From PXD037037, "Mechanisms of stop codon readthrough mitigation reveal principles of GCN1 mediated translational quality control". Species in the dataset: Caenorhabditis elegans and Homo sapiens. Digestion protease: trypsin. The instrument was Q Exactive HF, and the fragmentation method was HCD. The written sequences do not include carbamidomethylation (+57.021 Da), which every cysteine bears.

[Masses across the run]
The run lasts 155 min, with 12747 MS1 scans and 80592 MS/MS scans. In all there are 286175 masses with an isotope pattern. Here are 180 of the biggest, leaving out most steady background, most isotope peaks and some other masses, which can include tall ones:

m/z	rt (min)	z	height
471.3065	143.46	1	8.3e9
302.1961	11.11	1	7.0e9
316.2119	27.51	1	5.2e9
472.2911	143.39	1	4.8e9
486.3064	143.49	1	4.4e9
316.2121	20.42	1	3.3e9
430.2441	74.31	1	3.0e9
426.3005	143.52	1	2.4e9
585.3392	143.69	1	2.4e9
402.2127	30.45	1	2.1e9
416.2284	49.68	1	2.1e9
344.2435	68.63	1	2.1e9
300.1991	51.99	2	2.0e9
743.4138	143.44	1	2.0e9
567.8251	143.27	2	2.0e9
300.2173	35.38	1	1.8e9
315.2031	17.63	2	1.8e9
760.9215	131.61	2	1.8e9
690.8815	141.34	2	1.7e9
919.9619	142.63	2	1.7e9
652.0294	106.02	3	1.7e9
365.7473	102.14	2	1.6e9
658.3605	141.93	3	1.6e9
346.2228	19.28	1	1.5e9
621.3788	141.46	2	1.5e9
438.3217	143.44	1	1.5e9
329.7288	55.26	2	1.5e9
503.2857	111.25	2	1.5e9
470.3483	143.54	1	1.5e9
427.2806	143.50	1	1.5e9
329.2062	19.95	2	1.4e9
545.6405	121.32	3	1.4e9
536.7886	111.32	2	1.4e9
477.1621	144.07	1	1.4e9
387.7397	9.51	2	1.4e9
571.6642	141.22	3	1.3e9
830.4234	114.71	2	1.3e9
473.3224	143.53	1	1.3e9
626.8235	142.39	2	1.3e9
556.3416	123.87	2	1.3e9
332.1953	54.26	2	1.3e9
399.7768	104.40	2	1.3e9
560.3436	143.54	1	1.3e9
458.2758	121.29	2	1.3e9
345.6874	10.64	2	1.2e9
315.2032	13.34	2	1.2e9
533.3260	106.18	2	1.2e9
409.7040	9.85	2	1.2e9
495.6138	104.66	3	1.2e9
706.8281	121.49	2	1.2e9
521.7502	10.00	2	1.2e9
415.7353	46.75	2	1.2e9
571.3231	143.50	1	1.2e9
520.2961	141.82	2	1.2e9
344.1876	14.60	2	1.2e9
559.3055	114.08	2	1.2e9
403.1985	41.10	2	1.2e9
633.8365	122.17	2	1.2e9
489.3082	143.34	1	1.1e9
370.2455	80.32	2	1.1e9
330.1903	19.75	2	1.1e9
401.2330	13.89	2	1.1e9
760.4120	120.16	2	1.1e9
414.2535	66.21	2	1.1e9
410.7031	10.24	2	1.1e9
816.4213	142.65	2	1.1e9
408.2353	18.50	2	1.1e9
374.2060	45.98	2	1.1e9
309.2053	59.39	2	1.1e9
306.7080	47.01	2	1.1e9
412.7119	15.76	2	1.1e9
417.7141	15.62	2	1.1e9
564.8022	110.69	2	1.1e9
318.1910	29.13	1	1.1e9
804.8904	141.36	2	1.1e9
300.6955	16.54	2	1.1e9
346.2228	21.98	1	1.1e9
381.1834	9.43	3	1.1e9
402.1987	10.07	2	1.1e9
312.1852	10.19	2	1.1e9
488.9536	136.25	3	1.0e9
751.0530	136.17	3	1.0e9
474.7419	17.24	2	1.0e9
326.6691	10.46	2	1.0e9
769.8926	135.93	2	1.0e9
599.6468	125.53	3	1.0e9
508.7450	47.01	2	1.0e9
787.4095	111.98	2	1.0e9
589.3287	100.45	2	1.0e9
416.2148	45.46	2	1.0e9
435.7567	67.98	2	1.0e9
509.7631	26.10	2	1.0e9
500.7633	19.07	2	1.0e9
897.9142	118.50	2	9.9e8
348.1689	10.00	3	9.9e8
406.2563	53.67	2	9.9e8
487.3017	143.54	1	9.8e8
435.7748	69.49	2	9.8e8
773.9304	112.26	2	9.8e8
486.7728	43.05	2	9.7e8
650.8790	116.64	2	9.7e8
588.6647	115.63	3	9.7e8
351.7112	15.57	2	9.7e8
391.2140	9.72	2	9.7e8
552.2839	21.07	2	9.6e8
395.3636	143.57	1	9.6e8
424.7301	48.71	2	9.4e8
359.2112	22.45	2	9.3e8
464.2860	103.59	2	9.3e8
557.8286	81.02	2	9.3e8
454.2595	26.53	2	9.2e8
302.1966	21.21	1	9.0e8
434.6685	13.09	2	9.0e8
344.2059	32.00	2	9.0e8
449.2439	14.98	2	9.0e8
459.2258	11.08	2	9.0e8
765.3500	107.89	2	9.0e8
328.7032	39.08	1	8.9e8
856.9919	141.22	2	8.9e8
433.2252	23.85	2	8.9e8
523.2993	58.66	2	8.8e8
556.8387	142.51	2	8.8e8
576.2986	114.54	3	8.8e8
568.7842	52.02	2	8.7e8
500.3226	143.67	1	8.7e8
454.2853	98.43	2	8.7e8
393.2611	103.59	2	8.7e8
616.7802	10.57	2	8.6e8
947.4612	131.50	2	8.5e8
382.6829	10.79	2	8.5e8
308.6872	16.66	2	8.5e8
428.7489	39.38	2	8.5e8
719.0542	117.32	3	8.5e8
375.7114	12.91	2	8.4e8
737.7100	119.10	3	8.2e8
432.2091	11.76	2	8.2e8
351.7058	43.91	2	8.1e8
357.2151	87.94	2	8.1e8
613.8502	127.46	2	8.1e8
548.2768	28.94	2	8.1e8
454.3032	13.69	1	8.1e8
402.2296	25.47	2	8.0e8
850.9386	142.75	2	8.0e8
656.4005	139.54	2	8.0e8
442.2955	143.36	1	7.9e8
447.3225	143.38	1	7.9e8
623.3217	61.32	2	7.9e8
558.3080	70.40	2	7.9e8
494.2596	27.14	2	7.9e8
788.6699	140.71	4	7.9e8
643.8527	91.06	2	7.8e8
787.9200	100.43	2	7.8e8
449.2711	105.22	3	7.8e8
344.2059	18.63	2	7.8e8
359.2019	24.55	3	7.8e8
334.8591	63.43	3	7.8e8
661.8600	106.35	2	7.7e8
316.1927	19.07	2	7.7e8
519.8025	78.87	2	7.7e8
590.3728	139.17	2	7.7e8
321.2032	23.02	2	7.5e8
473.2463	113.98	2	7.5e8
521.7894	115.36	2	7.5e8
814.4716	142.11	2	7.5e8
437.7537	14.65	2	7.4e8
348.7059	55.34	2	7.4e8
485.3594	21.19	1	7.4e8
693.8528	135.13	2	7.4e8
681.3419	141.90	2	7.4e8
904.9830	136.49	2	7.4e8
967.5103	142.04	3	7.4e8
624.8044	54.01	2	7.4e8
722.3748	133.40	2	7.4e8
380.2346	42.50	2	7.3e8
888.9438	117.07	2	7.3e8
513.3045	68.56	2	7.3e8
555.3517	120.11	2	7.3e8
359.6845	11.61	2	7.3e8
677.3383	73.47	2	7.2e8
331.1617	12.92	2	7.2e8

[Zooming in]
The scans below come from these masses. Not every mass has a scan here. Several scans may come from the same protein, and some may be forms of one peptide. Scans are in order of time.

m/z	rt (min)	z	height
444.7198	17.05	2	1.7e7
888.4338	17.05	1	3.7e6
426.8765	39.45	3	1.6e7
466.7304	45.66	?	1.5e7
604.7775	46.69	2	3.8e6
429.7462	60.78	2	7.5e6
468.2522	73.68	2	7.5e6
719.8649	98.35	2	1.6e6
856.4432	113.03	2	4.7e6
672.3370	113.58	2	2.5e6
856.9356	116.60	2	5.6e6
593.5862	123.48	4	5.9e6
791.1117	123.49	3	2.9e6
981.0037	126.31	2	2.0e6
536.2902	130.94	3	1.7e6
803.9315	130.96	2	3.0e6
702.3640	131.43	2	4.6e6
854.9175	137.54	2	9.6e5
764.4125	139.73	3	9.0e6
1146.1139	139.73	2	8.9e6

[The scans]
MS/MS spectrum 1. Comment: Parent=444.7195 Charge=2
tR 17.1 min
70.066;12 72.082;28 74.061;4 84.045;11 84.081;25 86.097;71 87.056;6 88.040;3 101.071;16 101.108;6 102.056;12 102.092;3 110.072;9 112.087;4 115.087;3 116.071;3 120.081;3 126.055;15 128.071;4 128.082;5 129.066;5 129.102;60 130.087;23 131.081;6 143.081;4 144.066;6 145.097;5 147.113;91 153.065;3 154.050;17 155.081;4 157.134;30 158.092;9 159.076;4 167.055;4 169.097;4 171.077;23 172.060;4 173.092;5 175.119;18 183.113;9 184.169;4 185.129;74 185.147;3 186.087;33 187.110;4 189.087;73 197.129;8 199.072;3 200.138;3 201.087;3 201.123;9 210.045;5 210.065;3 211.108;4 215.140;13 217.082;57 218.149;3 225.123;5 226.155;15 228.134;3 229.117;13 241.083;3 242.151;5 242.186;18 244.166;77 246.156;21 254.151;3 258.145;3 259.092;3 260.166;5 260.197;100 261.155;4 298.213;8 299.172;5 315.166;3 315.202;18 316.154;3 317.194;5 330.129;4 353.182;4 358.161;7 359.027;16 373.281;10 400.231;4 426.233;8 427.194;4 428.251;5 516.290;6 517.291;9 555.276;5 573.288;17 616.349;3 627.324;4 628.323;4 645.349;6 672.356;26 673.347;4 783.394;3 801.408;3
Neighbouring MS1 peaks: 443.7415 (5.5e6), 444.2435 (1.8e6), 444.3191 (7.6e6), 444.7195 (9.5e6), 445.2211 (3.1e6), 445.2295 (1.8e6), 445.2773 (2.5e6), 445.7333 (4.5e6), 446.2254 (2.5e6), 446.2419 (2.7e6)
Fragment assignments:
ion	m/z
y1	147.113
y2	244.166
y3	315.202
y5	573.288
y6	672.356
b2	217.082
b3	316.154
y1-H2O	129.102
y1-NH3	130.087
y2-H2O	226.155
y4-H2O	426.233
y5-H2O	555.276
y7-H2O	783.394
b2-H2O	199.072
a2	189.087
EEA internal	330.129
EVE internal	358.161
imm. P	70.066
imm. V	72.082
imm. E-H2O	84.045
imm. K-NH3	84.081
imm. K	101.108
imm. E	102.056
Rank 1: SEVEEAPK (near certain)
From: Mitochondrial import inner membrane translocase subunit TIM50 (scpl-4, Q22647)

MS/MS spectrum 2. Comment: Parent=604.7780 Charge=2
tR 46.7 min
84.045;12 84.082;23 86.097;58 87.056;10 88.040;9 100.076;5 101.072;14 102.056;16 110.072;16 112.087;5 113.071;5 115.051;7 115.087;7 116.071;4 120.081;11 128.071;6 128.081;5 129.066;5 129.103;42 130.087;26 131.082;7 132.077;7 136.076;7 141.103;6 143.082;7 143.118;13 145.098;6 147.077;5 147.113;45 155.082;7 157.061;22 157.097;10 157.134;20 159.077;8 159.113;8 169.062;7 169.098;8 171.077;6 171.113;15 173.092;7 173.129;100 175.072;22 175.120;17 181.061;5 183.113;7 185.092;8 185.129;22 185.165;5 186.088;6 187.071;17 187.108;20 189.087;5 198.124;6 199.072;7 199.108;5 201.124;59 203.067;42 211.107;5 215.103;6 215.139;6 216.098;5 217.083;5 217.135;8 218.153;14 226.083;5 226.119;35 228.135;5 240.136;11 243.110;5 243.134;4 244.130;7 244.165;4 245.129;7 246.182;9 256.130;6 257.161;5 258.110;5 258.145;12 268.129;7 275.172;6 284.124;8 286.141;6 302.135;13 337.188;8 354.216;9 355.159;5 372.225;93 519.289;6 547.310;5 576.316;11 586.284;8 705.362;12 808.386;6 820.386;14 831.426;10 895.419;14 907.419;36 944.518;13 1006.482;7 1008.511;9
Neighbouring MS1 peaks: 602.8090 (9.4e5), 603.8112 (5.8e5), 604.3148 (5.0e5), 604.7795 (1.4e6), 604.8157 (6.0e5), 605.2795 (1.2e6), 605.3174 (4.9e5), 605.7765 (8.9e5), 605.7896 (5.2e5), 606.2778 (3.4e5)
Fragment assignments:
ion	m/z
y1	147.113
y2	275.172
y3	372.225
y4	519.289
y5	576.316
y6	705.362
y7	820.386
y8	907.419
y9	1006.482
b2	203.067
b3	302.135
y1-H2O	129.103
y1-NH3	130.087
y2-H2O	257.161
y2-NH3	258.145
y3-H2O	354.216
b3-H2O	284.124
a2	175.072
imm. E-H2O	84.045
imm. K-NH3	84.082
imm. D	88.040
imm. Q	101.072
imm. E	102.056
imm. F	120.081
Rank 1: SDVSDEGFPQK (near certain)
From: Dimethylglycine dehydrogenase, mitochondrial (CELE_Y37E3.17, A0A486WWC6)
Likely also present: TVISNM[+15.9949]SEIAK (2+), giving b2 201.124, y5 547.310, y7 808.386, y8 895.419, y9 1008.511

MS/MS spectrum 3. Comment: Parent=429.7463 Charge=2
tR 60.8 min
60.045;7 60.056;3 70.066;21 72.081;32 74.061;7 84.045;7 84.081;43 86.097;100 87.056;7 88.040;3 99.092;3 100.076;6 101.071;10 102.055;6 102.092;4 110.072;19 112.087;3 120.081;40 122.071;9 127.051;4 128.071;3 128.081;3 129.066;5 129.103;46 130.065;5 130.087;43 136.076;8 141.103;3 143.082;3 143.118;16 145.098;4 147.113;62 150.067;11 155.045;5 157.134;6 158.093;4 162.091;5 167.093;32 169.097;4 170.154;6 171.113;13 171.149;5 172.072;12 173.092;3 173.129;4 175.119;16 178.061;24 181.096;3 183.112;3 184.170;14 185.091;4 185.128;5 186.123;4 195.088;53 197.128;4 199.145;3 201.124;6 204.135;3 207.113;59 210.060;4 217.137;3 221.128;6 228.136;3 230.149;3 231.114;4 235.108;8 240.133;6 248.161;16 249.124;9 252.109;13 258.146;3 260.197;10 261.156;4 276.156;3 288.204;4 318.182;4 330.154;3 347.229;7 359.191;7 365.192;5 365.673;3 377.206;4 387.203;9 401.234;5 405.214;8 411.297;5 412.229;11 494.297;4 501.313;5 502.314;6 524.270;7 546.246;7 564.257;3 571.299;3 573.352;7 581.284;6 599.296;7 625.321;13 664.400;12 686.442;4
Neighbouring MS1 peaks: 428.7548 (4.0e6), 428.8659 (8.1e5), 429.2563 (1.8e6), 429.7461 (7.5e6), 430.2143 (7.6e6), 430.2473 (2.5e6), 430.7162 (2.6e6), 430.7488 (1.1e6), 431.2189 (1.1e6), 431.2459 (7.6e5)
Fragment assignments:
ion	m/z
y1	147.113
y2	260.197
y3	347.229
y4	494.297
y6	664.400
y7^2	401.234
b2	195.088
b3	252.109
b4	365.192
b6	599.296
y1-H2O	129.103
y1-NH3	130.087
b6-H2O	581.284
a2	167.093
a6	571.299
GLF internal	318.182
GLFS internal	405.214
imm. S	60.045
imm. K-NH3	84.081
imm. L/I	86.097
imm. H	110.072
imm. F	120.081
Rank 1: GHGLFSIK (near certain)
From: NADH-cytochrome b5 reductase (hpo-19, O16521)

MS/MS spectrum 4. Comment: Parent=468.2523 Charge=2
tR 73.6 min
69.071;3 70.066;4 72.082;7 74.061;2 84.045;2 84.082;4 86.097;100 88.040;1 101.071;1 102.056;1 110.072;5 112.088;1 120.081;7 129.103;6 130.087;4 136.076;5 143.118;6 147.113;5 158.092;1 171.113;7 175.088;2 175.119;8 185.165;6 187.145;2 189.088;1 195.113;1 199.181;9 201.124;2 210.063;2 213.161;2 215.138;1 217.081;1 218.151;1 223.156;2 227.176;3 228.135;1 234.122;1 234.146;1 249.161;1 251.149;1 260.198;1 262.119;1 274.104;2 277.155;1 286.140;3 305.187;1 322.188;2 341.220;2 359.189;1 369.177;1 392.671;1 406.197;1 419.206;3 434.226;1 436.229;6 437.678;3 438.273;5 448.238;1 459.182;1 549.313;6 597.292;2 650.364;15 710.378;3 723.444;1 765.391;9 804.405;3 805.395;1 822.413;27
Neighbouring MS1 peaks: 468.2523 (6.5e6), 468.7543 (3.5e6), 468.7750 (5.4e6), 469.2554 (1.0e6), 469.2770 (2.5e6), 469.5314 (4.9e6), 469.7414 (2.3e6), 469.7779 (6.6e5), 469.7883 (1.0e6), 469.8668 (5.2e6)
Fragment assignments:
ion	m/z
y1	175.119
y2	322.188
y3	436.229
y4	549.313
y5	650.364
y6	765.391
y7	822.413
b2	171.113
b3	286.140
y1-NH3	158.092
y3-NH3	419.206
y7-H2O	804.405
b4-H2O	369.177
b6-NH3	597.292
a2	143.118
TI-CO internal	187.145
DT-CO internal	189.088
TI internal	215.138
DT internal	217.081
IN internal	228.135
NF-CO internal	234.122
NF internal	262.119
GDT internal	274.104
imm. T	74.061
imm. L/I	86.097
imm. D	88.040
imm. R-NH3	112.088
imm. F	120.081
Rank 1: IGDTINFR (near certain)
From: NADH-cytochrome b5 reductase (hpo-19, O16521)

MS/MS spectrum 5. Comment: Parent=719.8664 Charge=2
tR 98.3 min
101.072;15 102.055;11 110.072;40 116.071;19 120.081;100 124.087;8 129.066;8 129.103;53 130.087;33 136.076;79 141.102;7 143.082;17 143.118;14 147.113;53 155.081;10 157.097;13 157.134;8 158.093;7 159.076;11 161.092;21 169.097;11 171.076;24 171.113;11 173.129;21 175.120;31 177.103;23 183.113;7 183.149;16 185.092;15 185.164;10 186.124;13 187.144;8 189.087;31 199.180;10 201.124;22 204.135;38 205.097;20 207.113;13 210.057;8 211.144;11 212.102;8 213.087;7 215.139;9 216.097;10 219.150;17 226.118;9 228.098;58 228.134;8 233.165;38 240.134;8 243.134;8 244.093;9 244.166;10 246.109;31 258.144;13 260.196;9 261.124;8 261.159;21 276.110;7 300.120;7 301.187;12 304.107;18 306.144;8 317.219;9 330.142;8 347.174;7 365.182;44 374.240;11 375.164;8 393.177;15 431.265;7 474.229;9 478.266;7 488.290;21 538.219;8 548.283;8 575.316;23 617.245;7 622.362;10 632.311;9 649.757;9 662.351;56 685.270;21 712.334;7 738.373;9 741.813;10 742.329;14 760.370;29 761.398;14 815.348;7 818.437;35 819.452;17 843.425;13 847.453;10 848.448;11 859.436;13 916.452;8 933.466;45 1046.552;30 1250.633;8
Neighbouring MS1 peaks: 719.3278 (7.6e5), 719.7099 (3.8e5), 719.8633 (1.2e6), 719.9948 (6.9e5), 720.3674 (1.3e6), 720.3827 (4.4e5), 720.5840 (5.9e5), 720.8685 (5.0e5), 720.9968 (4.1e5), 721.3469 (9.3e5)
Fragment assignments:
ion	m/z
y1	147.113
y2	204.135
y3	317.219
y4	374.240
y5	431.265
y6	488.290
y7	575.316
y8	662.351
y10	818.437
y11	933.466
y12	1046.552
y14	1250.633
b2	189.087
b3	246.109
b4	393.177
y1-H2O	129.103
y1-NH3	130.087
y2-H2O	186.124
b2-H2O	171.076
b3-H2O	228.098
b4-H2O	375.164
a2	161.092
a4	365.182
GGI internal	228.134
TGF internal	306.144
imm. F	120.081
Rank 1: STGFLDGVSSGGGIGK (near certain)
From: Dimethylglycine dehydrogenase, mitochondrial (CELE_Y37E3.17, A0A486WWC6)

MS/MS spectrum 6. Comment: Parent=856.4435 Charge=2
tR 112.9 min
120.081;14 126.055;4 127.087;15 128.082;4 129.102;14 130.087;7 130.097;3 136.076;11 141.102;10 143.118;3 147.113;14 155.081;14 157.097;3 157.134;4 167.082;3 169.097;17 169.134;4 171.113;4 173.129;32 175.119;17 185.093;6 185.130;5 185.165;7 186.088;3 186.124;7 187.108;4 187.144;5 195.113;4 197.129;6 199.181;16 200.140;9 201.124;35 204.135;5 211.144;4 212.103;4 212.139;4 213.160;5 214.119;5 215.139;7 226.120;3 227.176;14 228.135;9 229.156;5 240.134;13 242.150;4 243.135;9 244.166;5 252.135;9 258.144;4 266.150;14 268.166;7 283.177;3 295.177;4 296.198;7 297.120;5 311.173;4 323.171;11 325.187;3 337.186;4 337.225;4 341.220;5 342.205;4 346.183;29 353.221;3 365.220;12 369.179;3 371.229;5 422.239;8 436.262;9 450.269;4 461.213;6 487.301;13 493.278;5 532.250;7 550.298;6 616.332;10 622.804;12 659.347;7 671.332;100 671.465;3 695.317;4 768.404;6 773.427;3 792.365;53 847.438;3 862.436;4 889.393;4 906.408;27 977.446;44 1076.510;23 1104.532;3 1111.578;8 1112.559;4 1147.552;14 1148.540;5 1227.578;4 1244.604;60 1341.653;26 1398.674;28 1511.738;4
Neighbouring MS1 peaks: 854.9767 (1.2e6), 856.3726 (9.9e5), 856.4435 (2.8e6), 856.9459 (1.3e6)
Fragment assignments:
ion	m/z
y1	175.119
y3	346.183
y4	461.213
y5	532.250
y6	695.317
y7	792.365
y8	906.408
y9	977.446
y10	1076.510
y11	1147.552
y12	1244.604
y12^2	622.804
y13	1341.653
y13^2	671.332
y14	1398.674
b2	201.124
b4	371.229
y12-NH3	1227.578
b3-H2O	296.198
b4-H2O	353.221
b5-H2O	450.269
a2	173.129
p-H2O^2	847.438
GP-CO internal	127.087
PA-CO internal	141.102
LG-CO internal	143.118
GP internal	155.081
PA internal	169.097
LG internal	171.113
AN internal	186.088
PP internal	195.113
LL-CO internal	199.181
NP internal	212.103
LL internal	227.176
AVA internal	242.150
GPP internal	252.135
PPA internal	266.150
LGP internal	268.166
GPPA internal	323.171
LGPP internal	365.220
PPAVAN internal	550.298
imm. Y	136.076
Rank 1: SLLGPPAVANPYADNGR (near certain)
From: Mitochondrial import inner membrane translocase subunit TIM50 (scpl-4, Q22647)

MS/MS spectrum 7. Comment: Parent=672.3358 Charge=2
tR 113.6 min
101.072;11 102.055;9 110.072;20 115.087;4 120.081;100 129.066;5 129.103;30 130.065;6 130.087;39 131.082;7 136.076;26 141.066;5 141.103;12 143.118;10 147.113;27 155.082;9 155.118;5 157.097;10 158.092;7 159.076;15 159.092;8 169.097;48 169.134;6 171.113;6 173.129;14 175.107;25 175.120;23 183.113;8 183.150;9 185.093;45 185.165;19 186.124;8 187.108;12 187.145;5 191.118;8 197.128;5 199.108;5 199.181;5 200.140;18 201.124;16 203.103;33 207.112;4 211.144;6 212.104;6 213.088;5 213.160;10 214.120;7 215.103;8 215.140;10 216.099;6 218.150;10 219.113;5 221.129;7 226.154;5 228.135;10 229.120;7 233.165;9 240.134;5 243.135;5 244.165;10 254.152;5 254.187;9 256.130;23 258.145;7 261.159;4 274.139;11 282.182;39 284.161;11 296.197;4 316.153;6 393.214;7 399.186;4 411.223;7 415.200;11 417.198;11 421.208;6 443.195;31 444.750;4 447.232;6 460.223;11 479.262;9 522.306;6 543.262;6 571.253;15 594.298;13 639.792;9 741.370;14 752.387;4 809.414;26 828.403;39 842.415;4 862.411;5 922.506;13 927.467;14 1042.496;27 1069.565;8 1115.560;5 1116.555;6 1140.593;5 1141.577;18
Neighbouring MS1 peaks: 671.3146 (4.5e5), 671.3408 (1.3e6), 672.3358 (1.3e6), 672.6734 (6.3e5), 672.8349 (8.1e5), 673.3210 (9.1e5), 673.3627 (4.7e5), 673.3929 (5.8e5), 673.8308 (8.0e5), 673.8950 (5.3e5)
Fragment assignments:
ion	m/z
y1	175.120
y4	447.232
y5	594.298
y6	741.370
y7	828.403
y8	927.467
y9	1042.496
y10	1141.577
b2	203.103
b4	417.198
y1-NH3	158.092
b2-H2O	185.093
b3-H2O	284.161
b4-H2O	399.186
a2	175.107
TVD internal	316.153
imm. F	120.081
Rank 1: TTVDVSFFSANR (near certain)
From: Putative sarcosine oxidase (C15B12.1, Q18006)

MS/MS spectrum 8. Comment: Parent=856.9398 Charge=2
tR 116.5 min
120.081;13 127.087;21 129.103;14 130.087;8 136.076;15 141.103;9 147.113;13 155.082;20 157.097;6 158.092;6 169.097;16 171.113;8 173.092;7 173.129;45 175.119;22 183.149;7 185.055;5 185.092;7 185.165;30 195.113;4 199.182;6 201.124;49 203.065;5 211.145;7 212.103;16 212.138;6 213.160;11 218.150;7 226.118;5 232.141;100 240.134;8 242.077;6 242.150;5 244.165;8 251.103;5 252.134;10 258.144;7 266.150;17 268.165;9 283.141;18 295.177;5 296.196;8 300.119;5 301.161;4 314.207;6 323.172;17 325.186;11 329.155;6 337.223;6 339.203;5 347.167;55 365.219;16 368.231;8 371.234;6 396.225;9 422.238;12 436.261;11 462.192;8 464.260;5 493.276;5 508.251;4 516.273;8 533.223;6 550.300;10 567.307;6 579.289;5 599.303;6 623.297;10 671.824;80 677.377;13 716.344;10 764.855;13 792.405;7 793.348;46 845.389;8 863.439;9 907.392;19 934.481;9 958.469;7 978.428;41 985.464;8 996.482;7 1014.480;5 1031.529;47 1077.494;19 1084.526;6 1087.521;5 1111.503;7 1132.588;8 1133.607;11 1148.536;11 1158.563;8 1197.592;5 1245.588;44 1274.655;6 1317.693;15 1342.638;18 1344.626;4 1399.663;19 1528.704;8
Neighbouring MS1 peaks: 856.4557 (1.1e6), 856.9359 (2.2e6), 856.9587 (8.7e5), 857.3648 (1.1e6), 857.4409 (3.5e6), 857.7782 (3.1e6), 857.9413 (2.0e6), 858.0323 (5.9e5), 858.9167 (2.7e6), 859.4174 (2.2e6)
Against scan 6, this peptide measures about 0.99 Da heavier. Shared peaks include scan 6's b2 and y1. Shifted by that mass: that scan's y3 to 347.167, y7 to 793.348, y8 to 907.392, y9 to 978.428, y10 to 1077.494.
Fragment assignments:
ion	m/z
y1	175.119
y2	232.141
y3	347.167
y4	462.192
y7	793.348
y8	907.392
y9	978.428
y10	1077.494
y11	1148.536
y12	1245.588
y12^2	623.297
y13	1342.638
y13^2	671.824
y14	1399.663
b2	201.124
b3	314.207
y1-NH3	158.092
y3-H2O	329.155
b3-H2O	296.196
a2	173.129
GP-CO internal	127.087
PA-CO internal	141.103
GP internal	155.082
PA internal	169.097
LG internal	171.113
PP internal	195.113
NP internal	212.103
AVA internal	242.150
GPP internal	252.134
PPA internal	266.150
LGP internal	268.165
ANP internal	283.141
GPPA internal	323.172
PAVA internal	339.203
LGPP internal	365.219
PPAVAN internal	550.300
imm. Y	136.076
Rank 1: SLLGPPAVANPYADN[+0.9840]GR (near certain)
From: Mitochondrial import inner membrane translocase subunit TIM50 (scpl-4, Q22647)

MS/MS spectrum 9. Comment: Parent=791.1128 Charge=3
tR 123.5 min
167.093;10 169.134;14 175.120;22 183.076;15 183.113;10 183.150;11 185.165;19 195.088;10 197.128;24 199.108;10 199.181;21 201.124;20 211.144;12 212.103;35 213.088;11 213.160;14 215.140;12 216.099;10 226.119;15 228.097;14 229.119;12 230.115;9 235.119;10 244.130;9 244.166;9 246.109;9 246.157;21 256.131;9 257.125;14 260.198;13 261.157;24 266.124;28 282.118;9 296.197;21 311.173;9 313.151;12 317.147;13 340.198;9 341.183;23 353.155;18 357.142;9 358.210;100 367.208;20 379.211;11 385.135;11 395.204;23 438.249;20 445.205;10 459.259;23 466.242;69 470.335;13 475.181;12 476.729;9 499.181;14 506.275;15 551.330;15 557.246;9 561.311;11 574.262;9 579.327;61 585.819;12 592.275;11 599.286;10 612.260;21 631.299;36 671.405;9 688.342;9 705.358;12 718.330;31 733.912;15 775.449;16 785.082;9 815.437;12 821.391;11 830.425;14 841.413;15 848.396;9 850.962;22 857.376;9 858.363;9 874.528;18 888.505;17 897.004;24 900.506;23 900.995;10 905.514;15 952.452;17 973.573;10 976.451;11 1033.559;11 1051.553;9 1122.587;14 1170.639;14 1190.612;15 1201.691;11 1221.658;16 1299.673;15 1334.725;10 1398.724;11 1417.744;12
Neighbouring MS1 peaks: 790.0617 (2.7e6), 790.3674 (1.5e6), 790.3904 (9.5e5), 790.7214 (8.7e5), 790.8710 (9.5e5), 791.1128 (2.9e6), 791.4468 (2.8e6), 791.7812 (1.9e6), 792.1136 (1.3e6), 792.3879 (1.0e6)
Fragment assignments:
ion	m/z
y2	261.157
y3	358.210
y4	459.259
y6	671.405
y8	905.514
y9	1033.559
y10	1170.639
y10^2	585.819
y11	1299.673
y12	1398.724
y16^2	897.004
b2	201.124
b4	395.204
b5	466.242
b6	579.327
b8	775.449
b9	874.528
b10	973.573
b12	1201.691
b14^2	733.912
b15^2	815.437
b16^2	850.962
b17^2	900.506
y2-NH3	244.130
y3-H2O	340.198
y3-NH3	341.183
y16-NH3^2	888.505
b2-H2O	183.113
b6-H2O	561.311
a4	367.208
a5	438.249
a6	551.330
GHA internal	266.124
PVV internal	296.197
TPN internal	313.151
GHAL internal	379.211
Rank 1: LSGHALPVVVVEHQYAVLTPNK (near certain)
From: Dimethylglycine dehydrogenase, mitochondrial (CELE_Y37E3.17, A0A486WWC6)

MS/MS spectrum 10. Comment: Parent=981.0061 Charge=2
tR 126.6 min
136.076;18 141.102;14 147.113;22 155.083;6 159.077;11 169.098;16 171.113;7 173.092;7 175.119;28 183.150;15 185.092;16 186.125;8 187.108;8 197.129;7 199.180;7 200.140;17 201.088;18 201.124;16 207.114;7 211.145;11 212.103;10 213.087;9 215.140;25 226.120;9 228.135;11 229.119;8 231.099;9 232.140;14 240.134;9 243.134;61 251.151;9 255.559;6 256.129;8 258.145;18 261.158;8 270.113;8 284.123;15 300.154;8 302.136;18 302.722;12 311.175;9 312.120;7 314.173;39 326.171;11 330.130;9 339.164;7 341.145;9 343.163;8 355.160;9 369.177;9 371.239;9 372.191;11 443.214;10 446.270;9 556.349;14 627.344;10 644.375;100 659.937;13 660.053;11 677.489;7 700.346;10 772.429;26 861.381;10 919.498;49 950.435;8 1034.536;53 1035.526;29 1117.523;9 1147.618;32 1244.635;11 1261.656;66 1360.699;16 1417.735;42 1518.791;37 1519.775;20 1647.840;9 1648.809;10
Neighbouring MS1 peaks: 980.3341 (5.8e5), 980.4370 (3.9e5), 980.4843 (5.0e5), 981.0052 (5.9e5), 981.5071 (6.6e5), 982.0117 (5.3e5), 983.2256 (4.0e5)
Fragment assignments:
ion	m/z
y1	175.119
y4	446.270
y6	644.375
y7	772.429
y8	919.498
y9	1034.536
y10	1147.618
y11	1261.656
y12	1360.699
y13	1417.735
y14	1518.791
y15	1647.840
b2	243.134
b3	314.173
b4	443.214
b7	700.346
y3-H2O	371.239
y6-NH3	627.344
y11-NH3	1244.635
a2	215.140
TG internal	159.077
EA-CO internal	173.092
NI-CO internal	200.140
EA internal	201.088
ID-CO internal	201.124
ET-H2O internal	213.087
QP internal	226.120
NI internal	228.135
ID internal	229.119
ET internal	231.099
TGV-H2O internal	240.134
PTG internal	256.129
TGV internal	258.145
AET-H2O internal	284.123
AET internal	302.136
EAE-H2O internal	312.120
EAE internal	330.130
NID internal	343.163
TGVN internal	372.191
Rank 1: LEAETGVNIDFQPTGTIR (near certain)
From: Dimethylglycine dehydrogenase, mitochondrial (CELE_Y37E3.17, A0A486WWC6)

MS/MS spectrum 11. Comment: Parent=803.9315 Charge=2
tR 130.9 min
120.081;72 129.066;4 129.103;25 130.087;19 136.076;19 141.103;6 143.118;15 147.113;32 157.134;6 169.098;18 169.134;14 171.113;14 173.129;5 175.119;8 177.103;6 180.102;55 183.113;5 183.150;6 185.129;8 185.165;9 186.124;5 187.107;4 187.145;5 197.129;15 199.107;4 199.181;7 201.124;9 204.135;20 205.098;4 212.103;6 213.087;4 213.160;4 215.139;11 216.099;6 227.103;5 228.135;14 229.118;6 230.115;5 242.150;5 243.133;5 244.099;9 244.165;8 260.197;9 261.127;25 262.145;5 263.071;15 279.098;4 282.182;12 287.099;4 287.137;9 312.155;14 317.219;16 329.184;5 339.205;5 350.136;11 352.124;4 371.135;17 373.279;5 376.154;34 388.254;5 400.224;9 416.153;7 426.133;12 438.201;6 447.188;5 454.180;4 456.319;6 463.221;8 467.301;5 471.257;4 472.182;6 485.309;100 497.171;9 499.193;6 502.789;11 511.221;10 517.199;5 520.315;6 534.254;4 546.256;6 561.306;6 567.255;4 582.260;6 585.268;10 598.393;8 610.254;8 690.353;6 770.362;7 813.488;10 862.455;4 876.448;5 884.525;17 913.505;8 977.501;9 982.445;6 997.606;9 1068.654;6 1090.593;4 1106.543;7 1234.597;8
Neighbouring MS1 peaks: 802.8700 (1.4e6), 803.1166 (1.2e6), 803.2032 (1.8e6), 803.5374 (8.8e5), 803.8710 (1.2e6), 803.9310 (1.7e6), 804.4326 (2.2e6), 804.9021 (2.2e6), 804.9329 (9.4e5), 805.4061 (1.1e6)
Fragment assignments:
ion	m/z
y1	147.113
y2	204.135
y3	317.219
y4	388.254
y5	485.309
y6	598.393
y8	813.488
y9	884.525
y10	997.606
b2	261.127
b3	376.154
b5	610.254
y1-H2O	129.103
y1-NH3	130.087
y2-H2O	186.124
y2-NH3	187.107
b2-CH4SO	197.129
b3-CH4SO	312.155
b5-CH4SO	546.256
a5	582.260
ALG internal	242.150
IPA internal	282.182
ASQ internal	287.137
SQI internal	329.184
QIP internal	339.205
DYA internal	350.136
M[+15.9949]DY internal	426.133
DYAI internal	463.221
M[+15.9949]DYA internal	497.171
imm. Y	136.076
Rank 1: LM[+15.9949]DYAIASQIPALGK (near certain)
From: Dimethylglycine dehydrogenase, mitochondrial (CELE_Y37E3.17, A0A486WWC6)
Likely also present: VAGFGATESVEWLDK (2+), giving b2 171.113, b3 228.135, y4 561.306, y7 876.448, y9 1106.543, y11 1234.597

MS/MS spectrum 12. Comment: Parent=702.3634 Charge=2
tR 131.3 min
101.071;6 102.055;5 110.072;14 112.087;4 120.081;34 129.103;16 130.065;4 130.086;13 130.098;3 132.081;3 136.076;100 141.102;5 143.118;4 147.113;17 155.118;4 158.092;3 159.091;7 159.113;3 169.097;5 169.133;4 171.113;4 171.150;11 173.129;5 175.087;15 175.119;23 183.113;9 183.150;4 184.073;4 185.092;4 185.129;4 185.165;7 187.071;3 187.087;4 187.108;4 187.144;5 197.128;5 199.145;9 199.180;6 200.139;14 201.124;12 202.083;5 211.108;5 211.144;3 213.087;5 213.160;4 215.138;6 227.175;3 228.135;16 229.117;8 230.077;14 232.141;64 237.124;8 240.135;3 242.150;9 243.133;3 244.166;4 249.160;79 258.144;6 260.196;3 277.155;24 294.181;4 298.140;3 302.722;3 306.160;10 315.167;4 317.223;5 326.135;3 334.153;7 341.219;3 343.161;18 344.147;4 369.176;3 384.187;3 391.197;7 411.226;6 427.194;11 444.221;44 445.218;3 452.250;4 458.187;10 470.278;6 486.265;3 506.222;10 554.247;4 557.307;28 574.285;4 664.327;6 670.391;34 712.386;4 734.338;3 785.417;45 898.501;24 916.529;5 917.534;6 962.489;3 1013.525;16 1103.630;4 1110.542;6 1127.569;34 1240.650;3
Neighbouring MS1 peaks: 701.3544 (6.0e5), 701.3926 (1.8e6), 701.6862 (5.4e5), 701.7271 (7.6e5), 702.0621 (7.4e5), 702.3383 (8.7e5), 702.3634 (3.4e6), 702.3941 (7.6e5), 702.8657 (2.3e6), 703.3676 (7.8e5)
Fragment assignments:
ion	m/z
y1	175.119
y2	232.141
y4	444.221
y5	557.307
y6	670.391
y7	785.417
y8	898.501
y9	1013.525
y10	1127.569
y11	1240.650
b2	277.155
b3	391.197
b4	506.222
b6	734.338
y1-NH3	158.092
y4-NH3	427.194
y10-NH3	1110.542
a2	249.160
LP-CO internal	183.150
PD-CO internal	185.092
IL-CO internal	199.180
LN-CO internal	200.139
DL-CO internal	201.124
ND-CO internal	202.083
LP internal	211.144
PD internal	213.087
IL internal	227.175
LN internal	228.135
DL internal	229.117
ND internal	230.077
LND internal	343.161
DLD internal	344.147
NDLD internal	458.187
imm. R-NH3	112.087
imm. Y	136.076
Rank 1: YLNDLDILPDGR (near certain)
From: Strictosidine synthase conserved region domain-containing protein (CELE_T12G3.4, Q22437)

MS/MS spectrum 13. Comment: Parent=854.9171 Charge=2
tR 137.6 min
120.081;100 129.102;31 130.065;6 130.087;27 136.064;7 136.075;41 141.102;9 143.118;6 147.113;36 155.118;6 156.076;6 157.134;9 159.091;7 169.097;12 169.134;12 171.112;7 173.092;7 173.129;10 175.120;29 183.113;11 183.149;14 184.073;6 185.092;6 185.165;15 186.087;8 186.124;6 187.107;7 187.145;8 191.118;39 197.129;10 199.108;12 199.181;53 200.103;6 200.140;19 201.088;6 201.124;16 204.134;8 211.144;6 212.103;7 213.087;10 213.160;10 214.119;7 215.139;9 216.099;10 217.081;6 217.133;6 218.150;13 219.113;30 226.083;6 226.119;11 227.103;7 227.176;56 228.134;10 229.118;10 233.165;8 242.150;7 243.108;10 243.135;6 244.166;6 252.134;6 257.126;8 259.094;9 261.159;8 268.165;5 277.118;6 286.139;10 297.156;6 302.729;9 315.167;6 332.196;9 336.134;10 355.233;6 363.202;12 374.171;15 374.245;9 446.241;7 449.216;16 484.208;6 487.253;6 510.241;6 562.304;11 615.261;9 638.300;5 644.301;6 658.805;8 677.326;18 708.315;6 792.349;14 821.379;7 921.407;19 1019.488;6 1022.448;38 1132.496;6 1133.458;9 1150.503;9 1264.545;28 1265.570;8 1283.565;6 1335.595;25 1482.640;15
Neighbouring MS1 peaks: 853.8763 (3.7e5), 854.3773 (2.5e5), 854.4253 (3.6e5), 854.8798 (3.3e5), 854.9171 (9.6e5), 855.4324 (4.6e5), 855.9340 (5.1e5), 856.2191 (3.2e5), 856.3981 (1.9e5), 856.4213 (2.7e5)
Fragment assignments: -
Rank 1: unknown

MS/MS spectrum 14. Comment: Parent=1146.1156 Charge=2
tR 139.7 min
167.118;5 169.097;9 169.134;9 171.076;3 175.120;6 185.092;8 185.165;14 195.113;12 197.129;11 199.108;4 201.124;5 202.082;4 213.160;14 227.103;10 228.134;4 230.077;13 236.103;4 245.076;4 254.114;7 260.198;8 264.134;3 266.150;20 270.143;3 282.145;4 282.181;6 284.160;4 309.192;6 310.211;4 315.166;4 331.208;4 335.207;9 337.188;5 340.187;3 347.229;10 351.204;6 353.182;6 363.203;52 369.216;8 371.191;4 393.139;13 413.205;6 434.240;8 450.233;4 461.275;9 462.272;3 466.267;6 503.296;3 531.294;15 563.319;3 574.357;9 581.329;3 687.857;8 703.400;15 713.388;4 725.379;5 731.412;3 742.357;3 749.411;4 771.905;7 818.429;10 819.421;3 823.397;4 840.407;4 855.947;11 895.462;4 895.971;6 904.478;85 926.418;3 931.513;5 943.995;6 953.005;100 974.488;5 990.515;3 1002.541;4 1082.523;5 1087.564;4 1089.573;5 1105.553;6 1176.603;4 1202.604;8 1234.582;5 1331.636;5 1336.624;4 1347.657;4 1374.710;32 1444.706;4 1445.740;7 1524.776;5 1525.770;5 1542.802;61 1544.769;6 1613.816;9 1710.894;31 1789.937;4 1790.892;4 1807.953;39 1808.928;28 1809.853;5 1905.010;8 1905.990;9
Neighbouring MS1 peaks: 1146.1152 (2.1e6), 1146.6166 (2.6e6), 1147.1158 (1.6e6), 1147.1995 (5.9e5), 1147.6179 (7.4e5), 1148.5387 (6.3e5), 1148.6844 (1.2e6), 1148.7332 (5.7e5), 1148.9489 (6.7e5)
Fragment assignments:
ion	m/z
y2	260.198
y3	347.229
y4	461.275
y5	574.357
y6	703.400
y7	818.429
y8	931.513
y9	1002.541
y10	1089.573
y11	1176.603
y13	1374.710
y13^2	687.857
y14	1445.740
y15	1542.802
y15^2	771.905
y16	1613.816
y17	1710.894
y17^2	855.947
y18	1807.953
y18^2	904.478
y19	1905.010
y19^2	953.005
b2	213.160
b6	581.329
b8	749.411
y15-H2O	1524.776
y15-NH3	1525.770
y18-H2O	1789.937
y18-NH3	1790.892
y18-H2O^2	895.462
y18-NH3^2	895.971
y19-H2O^2	943.995
y22-H2O^2	1087.564
b3-H2O	282.181
b4-H2O	369.216
b5-H2O	466.267
b6-H2O	563.319
b8-H2O	731.412
a2	185.165
PP-CO internal	167.118
PA internal	169.097
SP internal	185.092
PP internal	195.113
PT internal	199.108
LS internal	201.124
NS internal	202.082
LN internal	228.134
DE internal	245.076
SPP-H2O internal	264.134
PPA internal	266.150
APT internal	270.143
SPP internal	282.145
LNS internal	315.166
PAPA internal	337.188
PPPA internal	363.203
PPAPA internal	434.240
PPPAPA internal	531.294
Rank 1: VLSSPPPAPAPTSSAIDELNSLK (near certain)
From: Mitochondrial import inner membrane translocase subunit TIM50 (scpl-4, Q22647)

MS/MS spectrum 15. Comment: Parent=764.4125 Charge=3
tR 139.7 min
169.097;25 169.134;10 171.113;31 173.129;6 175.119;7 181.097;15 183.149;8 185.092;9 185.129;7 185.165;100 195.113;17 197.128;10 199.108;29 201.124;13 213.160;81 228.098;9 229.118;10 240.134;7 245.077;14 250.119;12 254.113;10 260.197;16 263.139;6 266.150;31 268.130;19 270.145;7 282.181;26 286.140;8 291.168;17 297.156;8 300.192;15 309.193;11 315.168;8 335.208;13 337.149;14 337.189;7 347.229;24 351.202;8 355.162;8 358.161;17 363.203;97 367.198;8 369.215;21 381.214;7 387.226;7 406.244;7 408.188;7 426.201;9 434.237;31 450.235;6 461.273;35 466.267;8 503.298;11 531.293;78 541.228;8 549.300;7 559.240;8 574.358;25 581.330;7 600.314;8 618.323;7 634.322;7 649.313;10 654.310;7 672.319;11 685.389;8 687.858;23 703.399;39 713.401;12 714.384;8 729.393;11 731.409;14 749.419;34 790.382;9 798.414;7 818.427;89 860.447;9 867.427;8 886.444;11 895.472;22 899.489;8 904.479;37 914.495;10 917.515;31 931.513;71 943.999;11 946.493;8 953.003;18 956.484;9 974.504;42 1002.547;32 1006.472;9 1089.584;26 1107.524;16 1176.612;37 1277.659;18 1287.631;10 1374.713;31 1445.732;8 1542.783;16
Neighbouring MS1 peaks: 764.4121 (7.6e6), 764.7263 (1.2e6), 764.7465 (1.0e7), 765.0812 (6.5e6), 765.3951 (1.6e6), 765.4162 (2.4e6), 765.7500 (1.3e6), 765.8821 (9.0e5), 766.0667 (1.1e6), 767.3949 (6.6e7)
Same neutral mass as scan 14, at another charge and at about the same time. Recurring here: scan 14's y8, y9, y10, y11, y13, y13^2, y18^2 and y19^2.
Fragment assignments:
ion	m/z
y2	260.197
y3	347.229
y4	461.273
y5	574.358
y6	703.399
y7	818.427
y8	931.513
y9	1002.547
y10	1089.584
y11	1176.612
y12	1277.659
y13	1374.713
y13^2	687.858
y18^2	904.479
y19^2	953.003
b2	213.160
b3	300.192
b4	387.226
b6	581.330
b8	749.419
b10	917.515
y6-H2O	685.389
y16-H2O^2	798.414
y18-H2O^2	895.472
y19-H2O^2	943.999
b3-H2O	282.181
b4-H2O	369.215
b8-H2O	731.409
a2	185.165
PA internal	169.097
PT-CO internal	171.113
LS-CO internal	173.129
PT-H2O internal	181.097
SP internal	185.092
AI internal	185.129
PP internal	195.113
PT internal	199.108
LS internal	201.124
ID internal	229.118
APA internal	240.134
DE internal	245.077
PPA internal	266.150
PTS-H2O internal	268.130
APT internal	270.145
PTS internal	286.140
LNS-H2O internal	297.156
LNS internal	315.168
PAPA internal	337.189
IDE internal	358.161
PPPA internal	363.203
PAPT internal	367.198
PPAPA internal	434.237
PPPAPA internal	531.293
Rank 1: VLSSPPPAPAPTSSAIDELNSLK (near certain)
From: Mitochondrial import inner membrane translocase subunit TIM50 (scpl-4, Q22647)

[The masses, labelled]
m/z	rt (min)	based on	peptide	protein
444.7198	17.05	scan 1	SEVEEAPK	scpl-4
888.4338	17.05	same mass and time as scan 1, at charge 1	SEVEEAPK	scpl-4
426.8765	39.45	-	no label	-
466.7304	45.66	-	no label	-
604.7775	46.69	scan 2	SDVSDEGFPQK	Dimethylglycine dehydrogenase, mitochondrial (A0A486WWC6)
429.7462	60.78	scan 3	GHGLFSIK	hpo-19
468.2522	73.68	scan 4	IGDTINFR	hpo-19
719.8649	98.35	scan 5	STGFLDGVSSGGGIGK	Dimethylglycine dehydrogenase, mitochondrial (A0A486WWC6)
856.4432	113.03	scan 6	SLLGPPAVANPYADNGR	scpl-4
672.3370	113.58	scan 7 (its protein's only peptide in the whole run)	TTVDVSFFSANR	C15B12.1 (rests on one peptide)
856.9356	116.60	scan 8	SLLGPPAVANPYADN[+0.9840]GR	scpl-4
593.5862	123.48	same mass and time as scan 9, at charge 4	LSGHALPVVVVEHQYAVLTPNK	Dimethylglycine dehydrogenase, mitochondrial (A0A486WWC6)
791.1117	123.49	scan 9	LSGHALPVVVVEHQYAVLTPNK	Dimethylglycine dehydrogenase, mitochondrial (A0A486WWC6)
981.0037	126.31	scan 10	LEAETGVNIDFQPTGTIR	Dimethylglycine dehydrogenase, mitochondrial (A0A486WWC6)
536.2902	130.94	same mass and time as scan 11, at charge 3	LM[+15.9949]DYAIASQIPALGK	Dimethylglycine dehydrogenase, mitochondrial (A0A486WWC6)
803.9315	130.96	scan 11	LM[+15.9949]DYAIASQIPALGK	Dimethylglycine dehydrogenase, mitochondrial (A0A486WWC6)
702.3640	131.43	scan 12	YLNDLDILPDGR	Strictosidine synthase conserved region domain-containing protein (Q22437)
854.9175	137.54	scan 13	no label	-
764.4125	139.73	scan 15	VLSSPPPAPAPTSSAIDELNSLK	scpl-4
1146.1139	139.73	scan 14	VLSSPPPAPAPTSSAIDELNSLK	scpl-4

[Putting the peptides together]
- Scans 1, 6, 8, 14 and 15: 3 peptides of Mitochondrial import inner membrane translocase subunit TIM50 (scpl-4, Q22647). These scans cover residues 29-45, 78-85 and 101-123 of its 452 residues.
- Scans 2, 5, 9, 10 and 11: 5 peptides of Dimethylglycine dehydrogenase, mitochondrial (CELE_Y37E3.17, A0A486WWC6). These scans cover residues 107-124, 251-272, 379-394, 525-539 and 624-634 of its 840 residues.
- Scans 3 and 4: 2 peptides of NADH-cytochrome b5 reductase (hpo-19, O16521). These scans cover residues 144-151 and 161-168 of its 309 residues.